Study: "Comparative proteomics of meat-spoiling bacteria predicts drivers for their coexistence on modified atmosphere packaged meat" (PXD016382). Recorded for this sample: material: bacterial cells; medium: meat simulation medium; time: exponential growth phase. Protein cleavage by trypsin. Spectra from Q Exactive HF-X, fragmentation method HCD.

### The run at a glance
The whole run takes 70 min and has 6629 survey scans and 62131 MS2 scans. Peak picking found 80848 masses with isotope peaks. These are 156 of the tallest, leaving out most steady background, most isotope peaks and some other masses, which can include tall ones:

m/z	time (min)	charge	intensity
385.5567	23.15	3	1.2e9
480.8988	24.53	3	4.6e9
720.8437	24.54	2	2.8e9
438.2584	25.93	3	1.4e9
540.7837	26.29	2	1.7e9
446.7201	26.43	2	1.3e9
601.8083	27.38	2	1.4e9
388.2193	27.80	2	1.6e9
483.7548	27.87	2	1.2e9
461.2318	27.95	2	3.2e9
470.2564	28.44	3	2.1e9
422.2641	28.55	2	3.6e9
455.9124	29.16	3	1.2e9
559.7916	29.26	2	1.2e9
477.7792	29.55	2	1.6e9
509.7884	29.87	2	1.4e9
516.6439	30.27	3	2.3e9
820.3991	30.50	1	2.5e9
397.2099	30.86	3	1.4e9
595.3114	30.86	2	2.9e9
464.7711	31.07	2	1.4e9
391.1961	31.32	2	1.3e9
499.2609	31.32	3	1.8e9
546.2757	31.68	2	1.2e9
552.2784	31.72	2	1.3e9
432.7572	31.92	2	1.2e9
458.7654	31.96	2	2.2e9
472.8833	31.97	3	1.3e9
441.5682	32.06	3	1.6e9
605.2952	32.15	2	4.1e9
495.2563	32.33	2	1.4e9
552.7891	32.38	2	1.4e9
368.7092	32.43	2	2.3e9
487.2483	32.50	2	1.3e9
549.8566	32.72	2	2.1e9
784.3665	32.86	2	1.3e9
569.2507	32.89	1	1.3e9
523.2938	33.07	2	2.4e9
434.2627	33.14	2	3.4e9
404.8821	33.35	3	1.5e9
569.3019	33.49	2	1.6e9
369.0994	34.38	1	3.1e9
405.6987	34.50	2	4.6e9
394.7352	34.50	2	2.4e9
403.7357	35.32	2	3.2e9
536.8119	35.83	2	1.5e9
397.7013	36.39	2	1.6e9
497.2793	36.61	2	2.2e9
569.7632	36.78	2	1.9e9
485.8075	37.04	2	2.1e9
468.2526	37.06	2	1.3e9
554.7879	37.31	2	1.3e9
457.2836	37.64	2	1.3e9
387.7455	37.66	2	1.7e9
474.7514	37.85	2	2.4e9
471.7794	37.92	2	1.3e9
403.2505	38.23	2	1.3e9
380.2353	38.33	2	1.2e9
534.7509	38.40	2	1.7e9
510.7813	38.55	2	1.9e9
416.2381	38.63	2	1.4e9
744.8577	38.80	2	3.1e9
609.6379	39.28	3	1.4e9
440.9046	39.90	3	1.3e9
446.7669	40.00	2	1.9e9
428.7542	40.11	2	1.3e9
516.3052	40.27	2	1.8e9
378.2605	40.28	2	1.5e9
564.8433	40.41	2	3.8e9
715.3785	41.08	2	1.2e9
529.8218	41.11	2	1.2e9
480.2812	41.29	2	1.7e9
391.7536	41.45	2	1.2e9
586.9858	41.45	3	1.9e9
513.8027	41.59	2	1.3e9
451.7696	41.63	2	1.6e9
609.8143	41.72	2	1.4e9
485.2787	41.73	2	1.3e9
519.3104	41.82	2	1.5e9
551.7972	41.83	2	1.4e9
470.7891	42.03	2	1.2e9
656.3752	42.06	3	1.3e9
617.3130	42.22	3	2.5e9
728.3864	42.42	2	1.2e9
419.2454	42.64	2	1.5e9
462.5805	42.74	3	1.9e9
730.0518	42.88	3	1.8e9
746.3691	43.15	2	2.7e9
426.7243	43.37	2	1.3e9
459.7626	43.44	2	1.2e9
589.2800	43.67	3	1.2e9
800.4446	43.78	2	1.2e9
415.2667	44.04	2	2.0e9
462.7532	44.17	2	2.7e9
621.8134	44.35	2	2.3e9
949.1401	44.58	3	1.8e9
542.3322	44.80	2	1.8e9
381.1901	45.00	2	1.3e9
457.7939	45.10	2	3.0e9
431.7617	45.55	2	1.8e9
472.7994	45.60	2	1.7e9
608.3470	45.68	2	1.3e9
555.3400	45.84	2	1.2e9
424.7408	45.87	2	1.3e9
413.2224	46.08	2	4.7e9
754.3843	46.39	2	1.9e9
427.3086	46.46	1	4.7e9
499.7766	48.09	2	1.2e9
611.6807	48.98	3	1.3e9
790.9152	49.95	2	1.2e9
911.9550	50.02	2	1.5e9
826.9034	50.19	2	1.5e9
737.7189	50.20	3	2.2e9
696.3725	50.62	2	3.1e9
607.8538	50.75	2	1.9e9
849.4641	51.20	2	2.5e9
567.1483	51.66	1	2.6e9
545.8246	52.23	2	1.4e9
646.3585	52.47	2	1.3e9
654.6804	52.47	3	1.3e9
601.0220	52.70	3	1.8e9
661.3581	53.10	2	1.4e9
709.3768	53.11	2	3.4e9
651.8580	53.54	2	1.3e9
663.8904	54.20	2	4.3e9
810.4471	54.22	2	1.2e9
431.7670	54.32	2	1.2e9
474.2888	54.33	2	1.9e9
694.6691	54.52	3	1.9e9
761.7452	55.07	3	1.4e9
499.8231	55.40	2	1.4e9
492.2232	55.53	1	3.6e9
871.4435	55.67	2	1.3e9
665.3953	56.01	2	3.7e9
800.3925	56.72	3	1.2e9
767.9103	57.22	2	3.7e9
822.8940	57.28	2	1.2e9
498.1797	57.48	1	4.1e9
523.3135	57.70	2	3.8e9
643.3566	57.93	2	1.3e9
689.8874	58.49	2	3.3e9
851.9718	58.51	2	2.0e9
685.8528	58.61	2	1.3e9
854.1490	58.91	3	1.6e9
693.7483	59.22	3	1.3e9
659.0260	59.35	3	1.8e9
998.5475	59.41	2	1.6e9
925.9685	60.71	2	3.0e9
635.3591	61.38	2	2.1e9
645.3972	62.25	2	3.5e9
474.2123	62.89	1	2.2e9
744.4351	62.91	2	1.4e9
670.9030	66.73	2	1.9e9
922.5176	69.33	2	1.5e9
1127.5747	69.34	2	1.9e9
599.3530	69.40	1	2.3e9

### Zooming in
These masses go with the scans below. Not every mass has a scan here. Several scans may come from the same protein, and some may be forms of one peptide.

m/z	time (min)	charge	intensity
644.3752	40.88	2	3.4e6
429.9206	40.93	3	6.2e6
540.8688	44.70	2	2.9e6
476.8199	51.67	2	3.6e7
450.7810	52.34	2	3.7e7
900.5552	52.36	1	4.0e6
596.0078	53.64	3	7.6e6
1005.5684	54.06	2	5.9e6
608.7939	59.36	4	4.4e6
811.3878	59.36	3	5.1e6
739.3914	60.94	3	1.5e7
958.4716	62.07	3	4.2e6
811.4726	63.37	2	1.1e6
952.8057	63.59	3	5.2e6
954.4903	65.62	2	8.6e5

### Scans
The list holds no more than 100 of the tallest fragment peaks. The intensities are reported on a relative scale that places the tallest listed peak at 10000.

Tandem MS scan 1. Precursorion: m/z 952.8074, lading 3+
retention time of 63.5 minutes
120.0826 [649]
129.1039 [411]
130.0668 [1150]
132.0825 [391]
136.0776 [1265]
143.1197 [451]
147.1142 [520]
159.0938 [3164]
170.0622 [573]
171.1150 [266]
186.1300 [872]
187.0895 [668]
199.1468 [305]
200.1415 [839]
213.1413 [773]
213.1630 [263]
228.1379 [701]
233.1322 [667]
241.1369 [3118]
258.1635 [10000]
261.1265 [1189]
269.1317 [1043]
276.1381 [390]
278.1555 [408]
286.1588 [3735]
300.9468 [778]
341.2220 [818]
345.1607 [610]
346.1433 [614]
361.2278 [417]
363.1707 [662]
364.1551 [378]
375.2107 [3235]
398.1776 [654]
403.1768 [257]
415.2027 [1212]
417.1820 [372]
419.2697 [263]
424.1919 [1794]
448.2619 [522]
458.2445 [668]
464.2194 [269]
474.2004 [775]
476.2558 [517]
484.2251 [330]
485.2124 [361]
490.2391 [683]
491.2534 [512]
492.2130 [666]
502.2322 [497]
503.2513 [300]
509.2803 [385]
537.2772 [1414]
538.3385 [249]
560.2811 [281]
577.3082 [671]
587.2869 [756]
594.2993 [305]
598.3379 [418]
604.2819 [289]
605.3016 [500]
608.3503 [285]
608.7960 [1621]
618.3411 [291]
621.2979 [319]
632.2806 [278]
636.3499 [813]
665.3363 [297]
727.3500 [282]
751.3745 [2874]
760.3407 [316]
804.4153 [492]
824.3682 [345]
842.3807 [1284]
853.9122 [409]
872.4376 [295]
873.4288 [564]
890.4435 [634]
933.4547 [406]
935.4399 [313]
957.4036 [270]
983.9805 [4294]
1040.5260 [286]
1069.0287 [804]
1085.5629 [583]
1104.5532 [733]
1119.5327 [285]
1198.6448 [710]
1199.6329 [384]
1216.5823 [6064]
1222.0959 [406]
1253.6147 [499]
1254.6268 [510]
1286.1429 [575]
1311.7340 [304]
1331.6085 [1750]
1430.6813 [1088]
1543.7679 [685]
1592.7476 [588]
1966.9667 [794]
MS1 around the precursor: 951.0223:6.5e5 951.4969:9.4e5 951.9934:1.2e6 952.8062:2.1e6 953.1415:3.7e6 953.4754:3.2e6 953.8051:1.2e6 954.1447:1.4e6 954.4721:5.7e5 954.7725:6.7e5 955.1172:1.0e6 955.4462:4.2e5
Possible sequences: {"WVESFAGIPYYLVDPGEEWKDPMK": "firm, 99%"}
Protein: 2-succinyl-5-enolpyruvyl-6-hydroxy-3-cyclohexene-1-carboxylate synthase (menD, A0AAW9JUB2)
Assignments:
120.08: F immonium
129.10: y1-H2O
136.08: Y immonium
143.12: int GI-CO
147.11: y1
159.09: W immonium
171.12: int GI
213.16: int LV
258.16: a2
261.13: y2-NH3
276.14: int FAG
278.16: y2
286.16: b2
346.14: int ESF-H2O
363.17: int SFAG
364.16: int ESF
375.21: y3
415.20: b3
424.19: int PYY
484.23: b4-H2O
490.24: y4
491.25: int YLVD
502.23: b4
537.28: int IPYY
608.80: y10 2+
618.34: y5
636.35: int PYYLV
727.35: int PGEEWK
751.37: int PYYLVD
804.42: y6
853.91: y14 2+
872.44: b8-H2O
890.44: b8
933.45: y7
935.44: y15 2+
983.98: y16 2+
1040.53: y17 2+
1069.03: y18 2+
1104.55: y19 2+
1119.53: y9
1216.58: y10
1286.14: y22 2+
1331.61: y11
1430.68: y12
1543.77: y13
1966.97: y16

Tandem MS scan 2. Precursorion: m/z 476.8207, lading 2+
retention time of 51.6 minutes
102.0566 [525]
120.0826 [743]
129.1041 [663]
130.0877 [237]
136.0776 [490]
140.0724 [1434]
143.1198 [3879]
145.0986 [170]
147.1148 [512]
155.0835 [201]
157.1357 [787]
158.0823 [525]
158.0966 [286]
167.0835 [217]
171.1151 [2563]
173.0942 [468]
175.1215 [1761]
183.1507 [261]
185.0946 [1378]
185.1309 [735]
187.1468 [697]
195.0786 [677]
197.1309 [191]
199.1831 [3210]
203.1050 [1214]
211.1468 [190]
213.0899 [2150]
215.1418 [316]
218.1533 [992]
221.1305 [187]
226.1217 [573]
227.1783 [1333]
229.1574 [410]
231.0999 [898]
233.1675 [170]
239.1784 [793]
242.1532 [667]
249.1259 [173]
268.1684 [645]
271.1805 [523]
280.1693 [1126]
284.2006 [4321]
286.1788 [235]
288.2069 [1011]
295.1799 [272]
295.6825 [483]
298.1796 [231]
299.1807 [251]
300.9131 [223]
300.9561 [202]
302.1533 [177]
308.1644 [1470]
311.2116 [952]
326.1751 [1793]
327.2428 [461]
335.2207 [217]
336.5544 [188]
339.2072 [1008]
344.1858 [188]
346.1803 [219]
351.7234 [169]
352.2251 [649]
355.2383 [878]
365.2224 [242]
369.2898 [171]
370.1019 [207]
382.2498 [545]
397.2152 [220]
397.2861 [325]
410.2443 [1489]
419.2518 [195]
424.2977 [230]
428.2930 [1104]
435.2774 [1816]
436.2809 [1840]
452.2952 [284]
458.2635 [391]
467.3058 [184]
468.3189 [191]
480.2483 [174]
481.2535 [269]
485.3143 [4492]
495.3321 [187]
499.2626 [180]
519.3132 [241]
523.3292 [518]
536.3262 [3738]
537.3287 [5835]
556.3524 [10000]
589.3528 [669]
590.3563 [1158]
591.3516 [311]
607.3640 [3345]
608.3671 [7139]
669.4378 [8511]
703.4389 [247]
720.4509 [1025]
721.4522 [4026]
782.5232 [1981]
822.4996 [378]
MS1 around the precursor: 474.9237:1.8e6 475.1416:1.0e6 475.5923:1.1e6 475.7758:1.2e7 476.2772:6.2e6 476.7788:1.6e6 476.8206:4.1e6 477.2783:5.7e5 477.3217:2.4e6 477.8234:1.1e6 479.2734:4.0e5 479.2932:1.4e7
Possible sequences: {"GLIIAGPLAK": "firm, 99%"}
Protein: 2-succinyl-5-enolpyruvyl-6-hydroxy-3-cyclohexene-1-carboxylate synthase (menD, A0AAW9JUB2)
Assignments:
129.10: y1-H2O
130.09: y1-NH3
143.12: a2
147.11: y1
171.12: b2
218.15: y2
226.12: int AGP
242.15: int IAG
268.17: int GPL
284.20: b3
335.22: y7 2+
339.21: int IAGP
355.24: int IIAG
369.29: a4
397.29: b4
428.29: y4
468.32: b5
485.31: y5
556.35: y6
669.44: y7
782.52: y8
Probably co-isolated: ETLATFLR/2 at m/z 475.78, with y1 175.12, b2 231.10, y2 288.21, b3 344.19, y3 435.28, y4 536.33, y5 607.36, y6 720.45

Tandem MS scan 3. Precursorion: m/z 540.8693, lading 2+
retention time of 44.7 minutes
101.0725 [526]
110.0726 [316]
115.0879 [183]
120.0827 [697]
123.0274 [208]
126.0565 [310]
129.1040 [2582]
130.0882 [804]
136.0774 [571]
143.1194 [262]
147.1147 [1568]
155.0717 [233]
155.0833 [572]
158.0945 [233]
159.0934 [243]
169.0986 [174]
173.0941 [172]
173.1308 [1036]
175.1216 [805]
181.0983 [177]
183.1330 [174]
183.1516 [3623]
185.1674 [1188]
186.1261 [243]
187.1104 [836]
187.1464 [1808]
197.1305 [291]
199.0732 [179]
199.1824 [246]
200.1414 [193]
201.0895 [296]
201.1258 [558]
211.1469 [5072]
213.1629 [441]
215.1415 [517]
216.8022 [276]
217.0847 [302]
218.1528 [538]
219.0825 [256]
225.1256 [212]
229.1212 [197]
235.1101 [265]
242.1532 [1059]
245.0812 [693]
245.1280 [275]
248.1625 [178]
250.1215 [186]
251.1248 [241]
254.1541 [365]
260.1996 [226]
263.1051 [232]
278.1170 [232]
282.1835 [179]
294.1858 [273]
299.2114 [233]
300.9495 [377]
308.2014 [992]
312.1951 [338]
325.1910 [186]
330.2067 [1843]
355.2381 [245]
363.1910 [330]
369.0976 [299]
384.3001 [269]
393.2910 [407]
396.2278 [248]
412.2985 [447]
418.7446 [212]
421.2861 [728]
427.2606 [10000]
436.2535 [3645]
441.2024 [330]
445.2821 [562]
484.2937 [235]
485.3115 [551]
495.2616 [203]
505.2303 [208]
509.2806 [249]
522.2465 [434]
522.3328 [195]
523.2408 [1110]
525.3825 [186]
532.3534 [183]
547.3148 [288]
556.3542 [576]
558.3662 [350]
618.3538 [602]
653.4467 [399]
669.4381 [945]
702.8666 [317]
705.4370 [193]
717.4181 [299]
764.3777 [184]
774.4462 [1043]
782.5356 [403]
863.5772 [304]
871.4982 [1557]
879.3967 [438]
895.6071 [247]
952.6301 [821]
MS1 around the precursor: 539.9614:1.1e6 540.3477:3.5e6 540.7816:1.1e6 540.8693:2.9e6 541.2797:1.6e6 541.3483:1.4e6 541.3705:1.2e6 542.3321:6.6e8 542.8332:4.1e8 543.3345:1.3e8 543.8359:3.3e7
Against scan 2, this peptide measures about 128.10 Da heavier. The peaks in common include that scan's y1, y2, y5, y6 and y7. Moved by the same mass: that scan's b2 to 299.21 (b3 here), b3 to 412.30 (b4 here), b4 to 525.38 (b5 here).
Possible sequences: {"KGLIIAGPLAK": "good, 90%"}
Protein: 2-succinyl-5-enolpyruvyl-6-hydroxy-3-cyclohexene-1-carboxylate synthase (menD, A0AAW9JUB2)
Assignments:
129.10: y1-H2O
130.09: y1-NH3
147.11: y1
169.10: b2-NH3
186.13: b2
200.14: y2-H2O
201.13: y2-NH3
218.15: y2
282.18: b3-NH3
299.21: b3
384.30: a4
412.30: b4
485.31: y5
525.38: b5
532.35: precursor-NH3 2+
556.35: y6
653.45: b7
669.44: y7
863.58: b9
895.61: y9
952.63: y10

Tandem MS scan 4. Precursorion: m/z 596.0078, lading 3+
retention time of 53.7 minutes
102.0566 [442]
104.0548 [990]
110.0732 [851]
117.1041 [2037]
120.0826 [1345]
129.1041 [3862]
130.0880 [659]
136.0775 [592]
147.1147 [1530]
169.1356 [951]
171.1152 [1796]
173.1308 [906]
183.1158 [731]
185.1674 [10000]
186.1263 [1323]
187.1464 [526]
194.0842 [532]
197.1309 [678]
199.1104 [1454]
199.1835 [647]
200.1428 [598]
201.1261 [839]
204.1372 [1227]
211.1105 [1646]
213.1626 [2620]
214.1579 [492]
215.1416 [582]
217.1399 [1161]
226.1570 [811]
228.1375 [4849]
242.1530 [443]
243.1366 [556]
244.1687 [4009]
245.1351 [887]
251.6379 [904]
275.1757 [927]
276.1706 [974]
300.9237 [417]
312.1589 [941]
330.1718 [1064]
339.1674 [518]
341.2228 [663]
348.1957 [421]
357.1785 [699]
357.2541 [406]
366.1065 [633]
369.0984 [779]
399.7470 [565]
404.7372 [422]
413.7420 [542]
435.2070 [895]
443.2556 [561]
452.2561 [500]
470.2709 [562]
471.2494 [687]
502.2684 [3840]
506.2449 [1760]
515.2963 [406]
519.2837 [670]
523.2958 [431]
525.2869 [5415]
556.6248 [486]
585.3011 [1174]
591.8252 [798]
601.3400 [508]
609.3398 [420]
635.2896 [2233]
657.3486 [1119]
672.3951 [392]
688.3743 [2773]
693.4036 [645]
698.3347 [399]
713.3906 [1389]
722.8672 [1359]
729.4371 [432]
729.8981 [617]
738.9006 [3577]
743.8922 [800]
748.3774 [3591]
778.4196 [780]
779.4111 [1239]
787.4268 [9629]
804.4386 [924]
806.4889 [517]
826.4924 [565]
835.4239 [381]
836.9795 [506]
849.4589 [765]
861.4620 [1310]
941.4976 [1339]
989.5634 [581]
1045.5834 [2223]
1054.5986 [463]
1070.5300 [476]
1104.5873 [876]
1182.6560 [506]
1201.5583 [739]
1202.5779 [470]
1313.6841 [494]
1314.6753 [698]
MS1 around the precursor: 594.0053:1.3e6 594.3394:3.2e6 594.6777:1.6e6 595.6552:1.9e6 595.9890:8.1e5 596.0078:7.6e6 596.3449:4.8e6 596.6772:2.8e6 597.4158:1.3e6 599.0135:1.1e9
Possible sequences: {"VIPTGTIDKIIEAC[Carbamidomethyl]AGK": "firm, 99%"}
Protein: 2-succinyl-5-enolpyruvyl-6-hydroxy-3-cyclohexene-1-carboxylate synthase (menD, A0AAW9JUB2)
Assignments:
102.06: E immonium
129.10: y1-H2O
130.09: y1-NH3
147.11: y1
185.17: a2
186.13: y2-H2O
204.14: y2
213.16: b2
275.18: y3
312.16: int TID-H2O
330.17: int TID
435.21: y4
470.27: int PTGTI
506.24: y5
525.29: y15 3+
609.34: y11 2+
635.29: y6
688.37: y13 2+
729.90: y14-H2O 2+
738.90: y14 2+
748.38: y7
778.42: y15-H2O 2+
787.43: y15 2+
861.46: y8
989.56: y9
1104.59: y10

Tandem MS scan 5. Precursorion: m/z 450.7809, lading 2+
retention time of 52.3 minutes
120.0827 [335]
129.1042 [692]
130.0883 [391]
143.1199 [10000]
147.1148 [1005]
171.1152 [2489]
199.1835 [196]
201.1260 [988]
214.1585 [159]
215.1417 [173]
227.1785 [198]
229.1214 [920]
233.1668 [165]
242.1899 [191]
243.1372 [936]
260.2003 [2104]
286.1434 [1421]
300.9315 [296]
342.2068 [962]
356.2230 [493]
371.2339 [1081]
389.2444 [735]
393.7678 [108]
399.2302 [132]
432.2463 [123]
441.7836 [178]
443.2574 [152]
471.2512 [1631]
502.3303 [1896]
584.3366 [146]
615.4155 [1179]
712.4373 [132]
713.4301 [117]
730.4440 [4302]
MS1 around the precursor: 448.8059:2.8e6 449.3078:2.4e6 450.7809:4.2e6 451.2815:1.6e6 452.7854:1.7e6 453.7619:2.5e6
Possible sequences: {"GLDIIEIK": "firm, 99%"}
Protein: 2-succinyl-5-enolpyruvyl-6-hydroxy-3-cyclohexene-1-carboxylate synthase (menD, A0AAW9JUB2)
Assignments:
129.10: y1-H2O
130.09: y1-NH3
143.12: a2
147.11: y1
171.12: b2
199.18: int II-CO
201.13: int LD-CO
215.14: int IE-CO
227.18: int II
229.12: int LD
242.19: y2-H2O
243.14: int IE
260.20: y2
286.14: b3
342.21: int LDI
356.22: int IIE
371.23: y3-H2O
389.24: y3
399.23: b4
471.25: int DIIE
502.33: y4
615.42: y5
712.44: y6-H2O
730.44: y6

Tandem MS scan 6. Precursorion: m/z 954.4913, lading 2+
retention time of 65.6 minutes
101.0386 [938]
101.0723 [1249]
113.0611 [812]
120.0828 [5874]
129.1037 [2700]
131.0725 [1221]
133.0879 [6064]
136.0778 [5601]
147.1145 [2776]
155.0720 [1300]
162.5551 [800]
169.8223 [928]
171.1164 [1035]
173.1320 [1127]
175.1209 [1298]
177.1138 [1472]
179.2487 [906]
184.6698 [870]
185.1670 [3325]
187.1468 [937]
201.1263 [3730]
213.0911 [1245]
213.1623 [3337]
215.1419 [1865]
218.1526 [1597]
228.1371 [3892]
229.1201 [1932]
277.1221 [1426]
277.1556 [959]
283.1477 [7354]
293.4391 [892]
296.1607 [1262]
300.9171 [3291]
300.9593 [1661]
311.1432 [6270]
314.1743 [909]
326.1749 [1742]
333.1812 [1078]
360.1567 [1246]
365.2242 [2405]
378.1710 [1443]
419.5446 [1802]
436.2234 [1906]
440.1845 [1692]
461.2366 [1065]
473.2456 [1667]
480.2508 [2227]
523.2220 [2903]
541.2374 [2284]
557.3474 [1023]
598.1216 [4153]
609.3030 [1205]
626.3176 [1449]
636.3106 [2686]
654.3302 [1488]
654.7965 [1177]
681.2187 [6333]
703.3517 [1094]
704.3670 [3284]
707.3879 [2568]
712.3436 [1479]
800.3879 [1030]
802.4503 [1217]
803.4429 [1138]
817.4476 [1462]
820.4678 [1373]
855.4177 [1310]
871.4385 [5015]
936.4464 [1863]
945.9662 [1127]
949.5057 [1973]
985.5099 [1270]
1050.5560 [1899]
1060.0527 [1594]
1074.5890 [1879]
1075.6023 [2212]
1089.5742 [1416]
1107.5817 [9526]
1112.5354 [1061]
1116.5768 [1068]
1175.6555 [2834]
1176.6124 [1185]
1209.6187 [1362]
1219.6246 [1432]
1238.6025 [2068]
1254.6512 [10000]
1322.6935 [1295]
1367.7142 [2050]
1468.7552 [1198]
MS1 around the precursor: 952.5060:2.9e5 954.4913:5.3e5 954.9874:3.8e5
Possible sequences: {"YFETLFGTELNLDFAK": "firm, 99%"}
Protein: 2-succinyl-5-enolpyruvyl-6-hydroxy-3-cyclohexene-1-carboxylate synthase (menD, A0AAW9JUB2)
Assignments:
120.08: F immonium
129.10: y1-H2O
136.08: Y immonium
147.11: y1
187.15: int TL-CO
201.13: y2-NH3
215.14: int TL
218.15: y2
228.14: int LN
229.12: int LD
277.12: int FE
283.15: a2
311.14: b2
360.16: int FET-H2O
365.22: y3
378.17: int FET
440.18: b3
480.25: y4
523.22: b4-H2O
541.24: b4
636.31: b5-H2O
654.33: b5
707.39: y6
802.45: y7-H2O
803.44: y7-NH3
820.47: y7
945.97: precursor-NH3 2+
949.51: y8
1050.56: y9
1089.57: y10-H2O
1107.58: y10
1254.65: y11

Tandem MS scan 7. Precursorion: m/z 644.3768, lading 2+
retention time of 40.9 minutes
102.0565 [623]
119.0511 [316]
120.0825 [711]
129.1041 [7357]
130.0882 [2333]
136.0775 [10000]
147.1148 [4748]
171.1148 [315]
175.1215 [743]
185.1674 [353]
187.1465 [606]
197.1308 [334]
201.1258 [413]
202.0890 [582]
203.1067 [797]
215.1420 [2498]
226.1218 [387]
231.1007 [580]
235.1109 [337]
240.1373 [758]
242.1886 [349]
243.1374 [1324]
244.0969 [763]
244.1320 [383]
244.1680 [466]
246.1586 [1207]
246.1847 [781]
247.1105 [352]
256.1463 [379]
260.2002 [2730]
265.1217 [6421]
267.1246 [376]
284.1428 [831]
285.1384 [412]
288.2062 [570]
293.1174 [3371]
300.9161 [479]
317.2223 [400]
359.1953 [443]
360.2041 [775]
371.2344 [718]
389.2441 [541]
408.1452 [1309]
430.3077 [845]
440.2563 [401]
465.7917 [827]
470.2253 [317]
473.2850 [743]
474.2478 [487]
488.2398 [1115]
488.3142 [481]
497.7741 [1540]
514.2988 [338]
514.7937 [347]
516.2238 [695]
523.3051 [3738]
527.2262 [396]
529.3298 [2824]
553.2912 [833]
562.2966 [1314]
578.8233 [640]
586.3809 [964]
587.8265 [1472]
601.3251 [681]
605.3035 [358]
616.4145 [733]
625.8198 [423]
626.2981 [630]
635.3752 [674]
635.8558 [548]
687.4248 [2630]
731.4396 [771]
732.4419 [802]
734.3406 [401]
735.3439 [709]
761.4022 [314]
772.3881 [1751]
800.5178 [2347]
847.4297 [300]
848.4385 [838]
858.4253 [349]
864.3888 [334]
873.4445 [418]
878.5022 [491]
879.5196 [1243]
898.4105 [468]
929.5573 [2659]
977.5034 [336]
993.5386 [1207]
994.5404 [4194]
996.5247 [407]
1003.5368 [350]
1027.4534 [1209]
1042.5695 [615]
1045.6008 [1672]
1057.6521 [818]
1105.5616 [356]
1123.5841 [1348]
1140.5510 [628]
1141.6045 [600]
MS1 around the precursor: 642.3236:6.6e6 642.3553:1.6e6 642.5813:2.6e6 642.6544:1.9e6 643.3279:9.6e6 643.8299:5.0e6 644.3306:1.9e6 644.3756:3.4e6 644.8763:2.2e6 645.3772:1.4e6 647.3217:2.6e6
Possible sequences: {"TEKELTLLANR": "good, 90%"}
Protein: 2-succinyl-5-enolpyruvyl-6-hydroxy-3-cyclohexene-1-carboxylate synthase (menD, A0AAW9JUB2)
Assignments:
102.06: E immonium
175.12: y1
203.11: a2
231.10: b2
359.20: b3
360.20: y3
473.29: y4
488.24: b4
529.33: y9 2+
586.38: y5
601.33: b5
635.38: precursor-H2O 2+
687.42: y6
800.52: y7
929.56: y8
1057.65: y9
Probably co-isolated: YEDFDKVELK/2 at m/z 643.33, with y1 147.11, y2 260.20, b2 293.12, y3 389.24, b3 408.15, y4 488.31, y5 616.41, y6 731.44, y8 993.54

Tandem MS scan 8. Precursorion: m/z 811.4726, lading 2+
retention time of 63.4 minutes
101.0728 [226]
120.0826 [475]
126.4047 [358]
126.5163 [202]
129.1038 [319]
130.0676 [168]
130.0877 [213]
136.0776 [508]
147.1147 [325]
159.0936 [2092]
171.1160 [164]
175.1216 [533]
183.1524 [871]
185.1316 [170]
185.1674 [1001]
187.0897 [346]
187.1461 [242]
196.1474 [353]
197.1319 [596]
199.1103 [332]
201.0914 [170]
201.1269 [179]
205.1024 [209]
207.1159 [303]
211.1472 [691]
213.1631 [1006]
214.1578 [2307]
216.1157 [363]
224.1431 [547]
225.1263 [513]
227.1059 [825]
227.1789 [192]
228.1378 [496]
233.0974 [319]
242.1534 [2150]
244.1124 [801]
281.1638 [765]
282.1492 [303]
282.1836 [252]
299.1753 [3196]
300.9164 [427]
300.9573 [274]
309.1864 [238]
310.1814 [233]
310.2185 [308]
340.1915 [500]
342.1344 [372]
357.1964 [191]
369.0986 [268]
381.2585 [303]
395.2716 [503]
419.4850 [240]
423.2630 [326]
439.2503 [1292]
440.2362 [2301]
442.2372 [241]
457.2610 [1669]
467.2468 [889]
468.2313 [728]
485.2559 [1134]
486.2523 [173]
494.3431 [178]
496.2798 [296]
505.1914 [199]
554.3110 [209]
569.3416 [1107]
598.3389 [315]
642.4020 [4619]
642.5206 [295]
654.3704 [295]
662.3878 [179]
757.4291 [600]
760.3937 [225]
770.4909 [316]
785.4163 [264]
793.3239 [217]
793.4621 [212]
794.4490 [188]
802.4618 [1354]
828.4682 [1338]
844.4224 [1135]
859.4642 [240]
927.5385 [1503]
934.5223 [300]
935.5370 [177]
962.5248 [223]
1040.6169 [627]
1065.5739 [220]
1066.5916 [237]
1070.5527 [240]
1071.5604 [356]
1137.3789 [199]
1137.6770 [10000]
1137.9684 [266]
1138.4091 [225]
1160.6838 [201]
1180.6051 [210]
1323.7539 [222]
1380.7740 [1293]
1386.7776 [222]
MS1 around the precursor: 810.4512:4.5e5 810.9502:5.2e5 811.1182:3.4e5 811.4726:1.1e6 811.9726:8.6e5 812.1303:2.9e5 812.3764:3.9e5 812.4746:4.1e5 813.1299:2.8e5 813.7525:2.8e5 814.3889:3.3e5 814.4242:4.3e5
Possible sequences: {"QIGWPIVADPLSGLR": "good, 90%"}
Protein: 2-succinyl-5-enolpyruvyl-6-hydroxy-3-cyclohexene-1-carboxylate synthase (menD, A0AAW9JUB2)
Assignments:
101.07: a1
159.09: W immonium
171.12: int IG
175.12: y1
183.15: int PI-CO
185.17: int IV-CO
201.13: int LS
211.15: int PI
213.16: int IV
214.16: a2
216.12: int GW-CO
224.14: b2-H2O
225.13: b2-NH3
242.15: b2
244.11: int GW
281.16: b3-H2O
282.15: b3-NH3
299.18: b3
310.22: int PIV
357.20: int IGW
457.26: a4
467.25: b4-H2O
468.23: b4-NH3
485.26: b4
496.28: int PIVAD
569.34: y11 2+
642.40: y6
662.39: y12 2+
757.43: y7
802.46: precursor-H2O 2+
828.47: y8
927.54: y9
962.52: b9-H2O
1040.62: y10
1137.68: y11
1323.75: y12
1380.77: y13

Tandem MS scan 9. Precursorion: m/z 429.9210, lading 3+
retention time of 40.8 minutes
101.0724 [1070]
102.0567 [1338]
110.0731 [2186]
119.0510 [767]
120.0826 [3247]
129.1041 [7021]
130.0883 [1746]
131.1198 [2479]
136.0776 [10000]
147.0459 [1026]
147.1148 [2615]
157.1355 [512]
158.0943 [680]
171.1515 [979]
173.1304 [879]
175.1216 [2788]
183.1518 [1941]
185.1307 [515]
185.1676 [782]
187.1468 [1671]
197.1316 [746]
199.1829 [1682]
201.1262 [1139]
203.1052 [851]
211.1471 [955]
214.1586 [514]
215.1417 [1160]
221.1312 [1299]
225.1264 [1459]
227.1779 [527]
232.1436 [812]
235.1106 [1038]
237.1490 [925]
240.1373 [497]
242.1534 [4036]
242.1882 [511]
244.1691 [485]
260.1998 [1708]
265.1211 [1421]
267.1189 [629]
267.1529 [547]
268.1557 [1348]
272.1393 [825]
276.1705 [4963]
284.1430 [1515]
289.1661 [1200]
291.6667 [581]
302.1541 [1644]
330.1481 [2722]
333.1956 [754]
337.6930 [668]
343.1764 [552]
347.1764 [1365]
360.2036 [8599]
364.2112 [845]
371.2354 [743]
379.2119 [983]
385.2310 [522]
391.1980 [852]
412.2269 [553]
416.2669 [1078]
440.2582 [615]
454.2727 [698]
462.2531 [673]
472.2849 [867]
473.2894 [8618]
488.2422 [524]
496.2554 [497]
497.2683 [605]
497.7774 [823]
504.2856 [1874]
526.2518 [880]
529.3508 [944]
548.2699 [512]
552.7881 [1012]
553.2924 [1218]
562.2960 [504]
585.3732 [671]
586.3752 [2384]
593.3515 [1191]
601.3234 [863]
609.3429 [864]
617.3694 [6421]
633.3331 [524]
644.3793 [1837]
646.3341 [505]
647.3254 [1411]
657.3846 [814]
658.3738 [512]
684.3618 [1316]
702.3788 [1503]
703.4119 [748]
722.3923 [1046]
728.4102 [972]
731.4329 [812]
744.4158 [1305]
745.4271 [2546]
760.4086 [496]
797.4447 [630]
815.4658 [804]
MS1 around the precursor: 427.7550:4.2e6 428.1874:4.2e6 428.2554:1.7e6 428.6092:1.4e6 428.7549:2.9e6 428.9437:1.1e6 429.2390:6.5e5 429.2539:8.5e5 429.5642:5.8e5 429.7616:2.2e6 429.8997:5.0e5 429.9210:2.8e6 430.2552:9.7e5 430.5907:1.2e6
Same neutral mass as scan 7, at another charge and at about the same time. Shared peaks include that scan's b4, b5, y1, y3, y4 and y5.
Possible sequences: {"TEKELTLLANR": "firm, 99%"}
Protein: 2-succinyl-5-enolpyruvyl-6-hydroxy-3-cyclohexene-1-carboxylate synthase (menD, A0AAW9JUB2)
Assignments:
102.06: E immonium
158.09: y1-NH3
175.12: y1
203.11: a2
237.15: y4 2+
272.14: y2-NH3
289.17: y2
343.18: y3-NH3
360.20: y3
371.24: int KEL
472.28: int KELT
473.29: y4
488.24: b4
586.38: y5
601.32: b5
644.38: precursor 2+
684.36: b6-H2O
702.38: b6
797.44: b7-H2O
815.47: b7

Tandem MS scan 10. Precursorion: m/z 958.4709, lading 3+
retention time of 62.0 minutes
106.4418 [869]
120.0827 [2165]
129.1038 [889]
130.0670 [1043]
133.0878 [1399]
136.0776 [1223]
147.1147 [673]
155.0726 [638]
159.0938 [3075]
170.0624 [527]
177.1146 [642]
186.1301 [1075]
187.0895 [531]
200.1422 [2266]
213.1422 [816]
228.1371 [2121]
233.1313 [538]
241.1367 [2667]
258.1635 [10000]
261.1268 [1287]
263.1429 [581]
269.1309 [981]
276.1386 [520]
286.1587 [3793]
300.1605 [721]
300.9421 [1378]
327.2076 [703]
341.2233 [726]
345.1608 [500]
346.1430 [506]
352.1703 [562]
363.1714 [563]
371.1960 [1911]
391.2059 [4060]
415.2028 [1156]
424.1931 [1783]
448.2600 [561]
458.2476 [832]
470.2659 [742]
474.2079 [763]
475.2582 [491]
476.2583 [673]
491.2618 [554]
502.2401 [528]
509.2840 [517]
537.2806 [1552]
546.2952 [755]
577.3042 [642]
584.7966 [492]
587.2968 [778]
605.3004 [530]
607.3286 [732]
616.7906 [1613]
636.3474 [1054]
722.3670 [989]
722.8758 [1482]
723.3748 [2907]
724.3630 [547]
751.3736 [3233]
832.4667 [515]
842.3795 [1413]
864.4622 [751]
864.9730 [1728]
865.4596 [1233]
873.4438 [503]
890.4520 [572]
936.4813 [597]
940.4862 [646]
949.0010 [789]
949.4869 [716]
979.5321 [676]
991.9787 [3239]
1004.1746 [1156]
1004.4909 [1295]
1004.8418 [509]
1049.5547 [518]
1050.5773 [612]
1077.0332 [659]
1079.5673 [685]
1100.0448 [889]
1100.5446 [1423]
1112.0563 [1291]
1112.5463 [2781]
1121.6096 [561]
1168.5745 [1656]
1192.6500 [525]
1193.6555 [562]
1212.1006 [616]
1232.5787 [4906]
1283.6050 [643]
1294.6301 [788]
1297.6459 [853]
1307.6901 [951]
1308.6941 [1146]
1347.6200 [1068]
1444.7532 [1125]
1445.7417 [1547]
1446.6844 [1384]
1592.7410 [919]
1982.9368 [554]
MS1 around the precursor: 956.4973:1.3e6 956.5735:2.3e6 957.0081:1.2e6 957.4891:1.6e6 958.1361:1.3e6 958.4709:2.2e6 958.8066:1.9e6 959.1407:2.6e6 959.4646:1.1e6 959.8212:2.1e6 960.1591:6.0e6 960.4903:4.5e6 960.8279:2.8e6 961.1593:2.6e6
Possible sequences: {"WVESFAGIPYYLVDPGEEWKDPM[Oxidation]K at M+1": "good, 90%"}
Protein: 2-succinyl-5-enolpyruvyl-6-hydroxy-3-cyclohexene-1-carboxylate synthase (menD, A0AAW9JUB2)
Assignments:
120.08: F immonium
129.10: y1-H2O
136.08: Y immonium
147.11: y1
159.09: W immonium
258.16: a2
276.14: y2-H2O
286.16: b2
327.21: y3-CH4SO
363.17: int SFAG
391.21: y3
415.20: b3
424.19: int PYY
502.24: b4
537.28: int IPYY
584.80: y10-CH4SO 2+
616.79: y10 2+
636.35: int PYYLV
751.37: int PYYLVD
890.45: b8
991.98: y16 2+
1077.03: y18 2+
1112.55: y19 2+
1168.57: y10-CH4SO
1232.58: y10
1283.61: y11-CH4SO
1347.62: y11
1446.68: y12
1982.94: y16

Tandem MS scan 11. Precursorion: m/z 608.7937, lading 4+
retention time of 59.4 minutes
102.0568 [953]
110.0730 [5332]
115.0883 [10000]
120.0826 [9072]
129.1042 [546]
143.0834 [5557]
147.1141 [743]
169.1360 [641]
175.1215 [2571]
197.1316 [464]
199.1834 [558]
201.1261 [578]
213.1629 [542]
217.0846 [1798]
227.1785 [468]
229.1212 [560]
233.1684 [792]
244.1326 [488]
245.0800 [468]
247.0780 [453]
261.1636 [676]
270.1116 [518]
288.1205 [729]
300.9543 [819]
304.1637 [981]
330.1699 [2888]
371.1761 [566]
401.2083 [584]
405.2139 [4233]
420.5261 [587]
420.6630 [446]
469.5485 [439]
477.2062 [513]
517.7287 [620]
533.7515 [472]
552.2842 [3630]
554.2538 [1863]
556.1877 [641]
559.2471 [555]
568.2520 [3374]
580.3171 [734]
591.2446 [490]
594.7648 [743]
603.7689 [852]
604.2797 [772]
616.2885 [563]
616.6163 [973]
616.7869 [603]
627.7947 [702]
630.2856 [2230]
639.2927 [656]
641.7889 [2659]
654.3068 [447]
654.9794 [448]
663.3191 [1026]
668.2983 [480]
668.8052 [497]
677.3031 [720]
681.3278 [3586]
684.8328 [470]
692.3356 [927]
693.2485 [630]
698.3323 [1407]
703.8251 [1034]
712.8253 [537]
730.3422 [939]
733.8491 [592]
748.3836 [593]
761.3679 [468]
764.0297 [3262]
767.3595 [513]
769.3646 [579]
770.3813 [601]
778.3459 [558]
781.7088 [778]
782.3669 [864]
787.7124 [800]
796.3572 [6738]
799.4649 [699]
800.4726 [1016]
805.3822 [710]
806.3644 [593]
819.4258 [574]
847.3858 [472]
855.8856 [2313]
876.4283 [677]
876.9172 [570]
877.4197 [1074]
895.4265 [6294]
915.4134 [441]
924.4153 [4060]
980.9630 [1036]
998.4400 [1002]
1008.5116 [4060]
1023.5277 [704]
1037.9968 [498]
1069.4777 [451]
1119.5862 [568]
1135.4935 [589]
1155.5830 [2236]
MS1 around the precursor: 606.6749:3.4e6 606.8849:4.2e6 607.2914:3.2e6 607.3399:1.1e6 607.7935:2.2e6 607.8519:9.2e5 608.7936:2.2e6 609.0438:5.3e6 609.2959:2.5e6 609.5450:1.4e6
Possible sequences: {"AATDLIHC[Carbamidomethyl]EEHFLVDEFTER": "firm, 99%"}
Protein: 2-succinyl-5-enolpyruvyl-6-hydroxy-3-cyclohexene-1-carboxylate synthase (menD, A0AAW9JUB2)
Assignments:
102.06: E immonium
110.07: H immonium
115.09: a2
120.08: F immonium
143.08: b2
175.12: y1
199.18: int LI-CO
201.13: int DL-CO
213.16: int LV
217.08: int TD
227.18: int LI
229.12: int DL
233.17: int FL-CO
244.13: b3
245.08: int DE
261.16: int FL
270.11: int ATD-H2O
288.12: int ATD
304.16: y2
330.17: int TDL
401.21: int ATDL
405.21: y3
552.28: y4
556.19: int HC[Carbamidomethyl]EE
616.62: y14 3+
630.29: b11-H2O 2+
639.29: b11 2+
654.31: y15 3+
663.32: y5-H2O
681.33: y5
703.83: b12-H2O 2+
712.83: b12 2+
730.34: y17 3+
764.03: y18 3+
767.36: y12-NH3 2+
769.36: b13 2+
778.35: y6-H2O
787.71: y19 3+
796.36: y6
855.89: y13 2+
877.42: y7-H2O
895.43: y7
915.41: y14-H2O 2+
924.42: y14 2+
980.96: y15 2+
1008.51: y8
1155.58: y9

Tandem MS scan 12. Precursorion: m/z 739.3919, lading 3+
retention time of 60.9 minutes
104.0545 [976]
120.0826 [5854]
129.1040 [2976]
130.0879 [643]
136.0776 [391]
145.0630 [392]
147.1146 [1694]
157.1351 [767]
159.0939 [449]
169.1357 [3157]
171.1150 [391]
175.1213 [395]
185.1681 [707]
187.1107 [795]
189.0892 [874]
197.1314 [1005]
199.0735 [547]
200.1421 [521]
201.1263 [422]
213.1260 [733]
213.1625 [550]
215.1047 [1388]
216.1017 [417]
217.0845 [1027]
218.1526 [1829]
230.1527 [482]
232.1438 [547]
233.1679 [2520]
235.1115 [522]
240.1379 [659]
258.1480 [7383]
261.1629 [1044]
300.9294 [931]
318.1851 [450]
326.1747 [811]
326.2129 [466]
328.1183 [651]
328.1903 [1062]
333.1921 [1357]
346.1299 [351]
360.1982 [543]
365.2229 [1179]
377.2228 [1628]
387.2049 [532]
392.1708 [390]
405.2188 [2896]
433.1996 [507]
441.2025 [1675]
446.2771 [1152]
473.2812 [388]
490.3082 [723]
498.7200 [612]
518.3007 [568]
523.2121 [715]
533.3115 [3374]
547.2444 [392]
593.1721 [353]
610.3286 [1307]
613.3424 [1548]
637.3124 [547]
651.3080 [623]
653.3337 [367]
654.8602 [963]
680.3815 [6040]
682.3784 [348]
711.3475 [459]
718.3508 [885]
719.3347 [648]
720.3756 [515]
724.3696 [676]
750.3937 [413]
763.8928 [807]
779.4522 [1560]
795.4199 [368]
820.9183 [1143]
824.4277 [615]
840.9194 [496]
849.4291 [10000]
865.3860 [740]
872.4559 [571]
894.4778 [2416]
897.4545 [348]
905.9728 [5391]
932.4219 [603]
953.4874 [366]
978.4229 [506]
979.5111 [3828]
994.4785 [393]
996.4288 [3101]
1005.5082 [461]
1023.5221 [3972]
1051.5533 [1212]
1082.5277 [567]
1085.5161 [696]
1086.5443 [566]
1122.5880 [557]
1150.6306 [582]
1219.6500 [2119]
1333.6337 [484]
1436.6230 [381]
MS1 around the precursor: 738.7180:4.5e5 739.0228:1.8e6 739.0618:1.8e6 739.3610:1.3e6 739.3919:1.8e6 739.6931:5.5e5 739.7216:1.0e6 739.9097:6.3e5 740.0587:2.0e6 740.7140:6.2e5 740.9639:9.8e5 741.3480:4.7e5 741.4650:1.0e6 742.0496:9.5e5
Possible sequences: {"SGLFIGNSMPIRDVDTFFAK at M+1": "firm, 99%"}
Protein: 2-succinyl-5-enolpyruvyl-6-hydroxy-3-cyclohexene-1-carboxylate synthase (menD, A0AAW9JUB2)
Assignments:
104.05: M immonium
120.08: F immonium
129.10: y1-H2O
130.09: y1-NH3
145.06: b2
147.11: y1
171.12: int GL
187.11: int DV-CO
189.09: int DT-CO
199.07: int DT-H2O
200.14: y2-H2O
201.13: y2-NH3
215.10: int DV
217.08: int DT
218.15: y2
230.15: a3
233.17: int LF-CO
240.14: b3-H2O
258.15: b3
261.16: int LF
318.19: int GLF
365.22: y3
377.22: a4
387.20: b4-H2O
405.22: b4
490.31: a5
518.30: b5
613.34: y5
654.86: y11 2+
711.35: y6-NH3
720.38: y12 2+
763.89: y13 2+
820.92: y14 2+
840.92: y15-NH3 2+
849.43: y15 2+
897.45: y16-NH3 2+
905.97: y16 2+
979.51: y17 2+

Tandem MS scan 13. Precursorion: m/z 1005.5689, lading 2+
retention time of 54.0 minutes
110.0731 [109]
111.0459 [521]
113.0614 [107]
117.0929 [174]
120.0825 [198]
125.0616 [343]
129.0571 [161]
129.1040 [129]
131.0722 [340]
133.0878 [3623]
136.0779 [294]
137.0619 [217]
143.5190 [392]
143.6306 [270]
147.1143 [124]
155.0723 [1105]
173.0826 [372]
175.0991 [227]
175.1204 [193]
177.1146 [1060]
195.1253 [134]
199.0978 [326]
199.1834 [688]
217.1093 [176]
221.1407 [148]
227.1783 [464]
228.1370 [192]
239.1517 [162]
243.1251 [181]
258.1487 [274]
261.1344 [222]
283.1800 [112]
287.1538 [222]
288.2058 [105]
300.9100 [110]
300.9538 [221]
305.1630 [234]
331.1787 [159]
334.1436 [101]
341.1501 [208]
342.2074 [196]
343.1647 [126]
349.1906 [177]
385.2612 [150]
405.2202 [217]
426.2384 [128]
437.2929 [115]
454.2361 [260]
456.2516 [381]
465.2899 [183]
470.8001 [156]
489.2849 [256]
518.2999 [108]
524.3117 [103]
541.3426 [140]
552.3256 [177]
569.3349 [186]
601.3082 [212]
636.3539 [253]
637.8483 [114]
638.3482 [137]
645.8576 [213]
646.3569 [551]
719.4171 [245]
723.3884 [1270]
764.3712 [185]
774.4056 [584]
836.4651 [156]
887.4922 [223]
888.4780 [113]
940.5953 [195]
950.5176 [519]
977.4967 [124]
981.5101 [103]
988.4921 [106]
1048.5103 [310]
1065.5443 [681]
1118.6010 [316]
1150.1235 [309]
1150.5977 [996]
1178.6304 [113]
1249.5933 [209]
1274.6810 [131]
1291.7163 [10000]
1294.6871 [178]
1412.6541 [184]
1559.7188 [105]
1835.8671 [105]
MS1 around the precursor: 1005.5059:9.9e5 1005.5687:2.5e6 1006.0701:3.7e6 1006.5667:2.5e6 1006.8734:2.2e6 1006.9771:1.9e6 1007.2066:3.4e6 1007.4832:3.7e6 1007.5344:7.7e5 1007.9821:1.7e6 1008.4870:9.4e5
Possible sequences: {"KHLPN[Deamidated]KSGLFIGNSMPIR": "speculative, 25%", "KHLPNKSGLFIGNSMPIR at M+1": "speculative, 20%"}
The extra dalton could be deamidation or an isotope peak.
Protein: 2-succinyl-5-enolpyruvyl-6-hydroxy-3-cyclohexene-1-carboxylate synthase (menD, A0AAW9JUB2), if the peptide is right
Assignments under the best match:
110.07: H immonium
120.08: F immonium
175.12: y1
288.21: y2
385.26: y3
637.85: y12-NH3 2+
638.35: y12-NH3 2+ M+1
646.36: y12 2+
719.42: b6
774.41: y7
887.49: y8
1274.68: y12-NH3
1291.72: y12

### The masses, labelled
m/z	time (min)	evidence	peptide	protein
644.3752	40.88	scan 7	TEKELTLLANR	menD
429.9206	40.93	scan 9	TEKELTLLANR	menD
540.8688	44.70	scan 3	KGLIIAGPLAK	menD
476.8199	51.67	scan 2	GLIIAGPLAK	menD
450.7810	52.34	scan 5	GLDIIEIK	menD
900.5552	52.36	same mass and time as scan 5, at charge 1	GLDIIEIK	menD
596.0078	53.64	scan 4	VIPTGTIDKIIEAC[Carbamidomethyl]AGK	menD
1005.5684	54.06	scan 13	KHLPN[Deamidated]KSGLFIGNSMPIR (only a guess)	menD, if the peptide is right
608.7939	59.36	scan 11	AATDLIHC[Carbamidomethyl]EEHFLVDEFTER	menD
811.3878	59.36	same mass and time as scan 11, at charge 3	AATDLIHC[Carbamidomethyl]EEHFLVDEFTER	menD
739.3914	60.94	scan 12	SGLFIGNSMPIRDVDTFFAK at M+1	menD
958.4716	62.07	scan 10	WVESFAGIPYYLVDPGEEWKDPM[Oxidation]K at M+1	menD
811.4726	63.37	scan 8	QIGWPIVADPLSGLR	menD
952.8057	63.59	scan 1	WVESFAGIPYYLVDPGEEWKDPMK	menD
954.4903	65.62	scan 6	YFETLFGTELNLDFAK	menD

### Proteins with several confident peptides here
- Scans 1, 2, 3, 4, 5, 6, 7, 8, 9, 10, 11 and 12: 10 peptides of 2-succinyl-5-enolpyruvyl-6-hydroxy-3-cyclohexene-1-carboxylate synthase (menD, A0AAW9JUB2). These scans cover residues 205-232, 245-259, 305-348, 399-429, 501-516 and 546-553 of its 579 residues. Scan 13 may belong here too.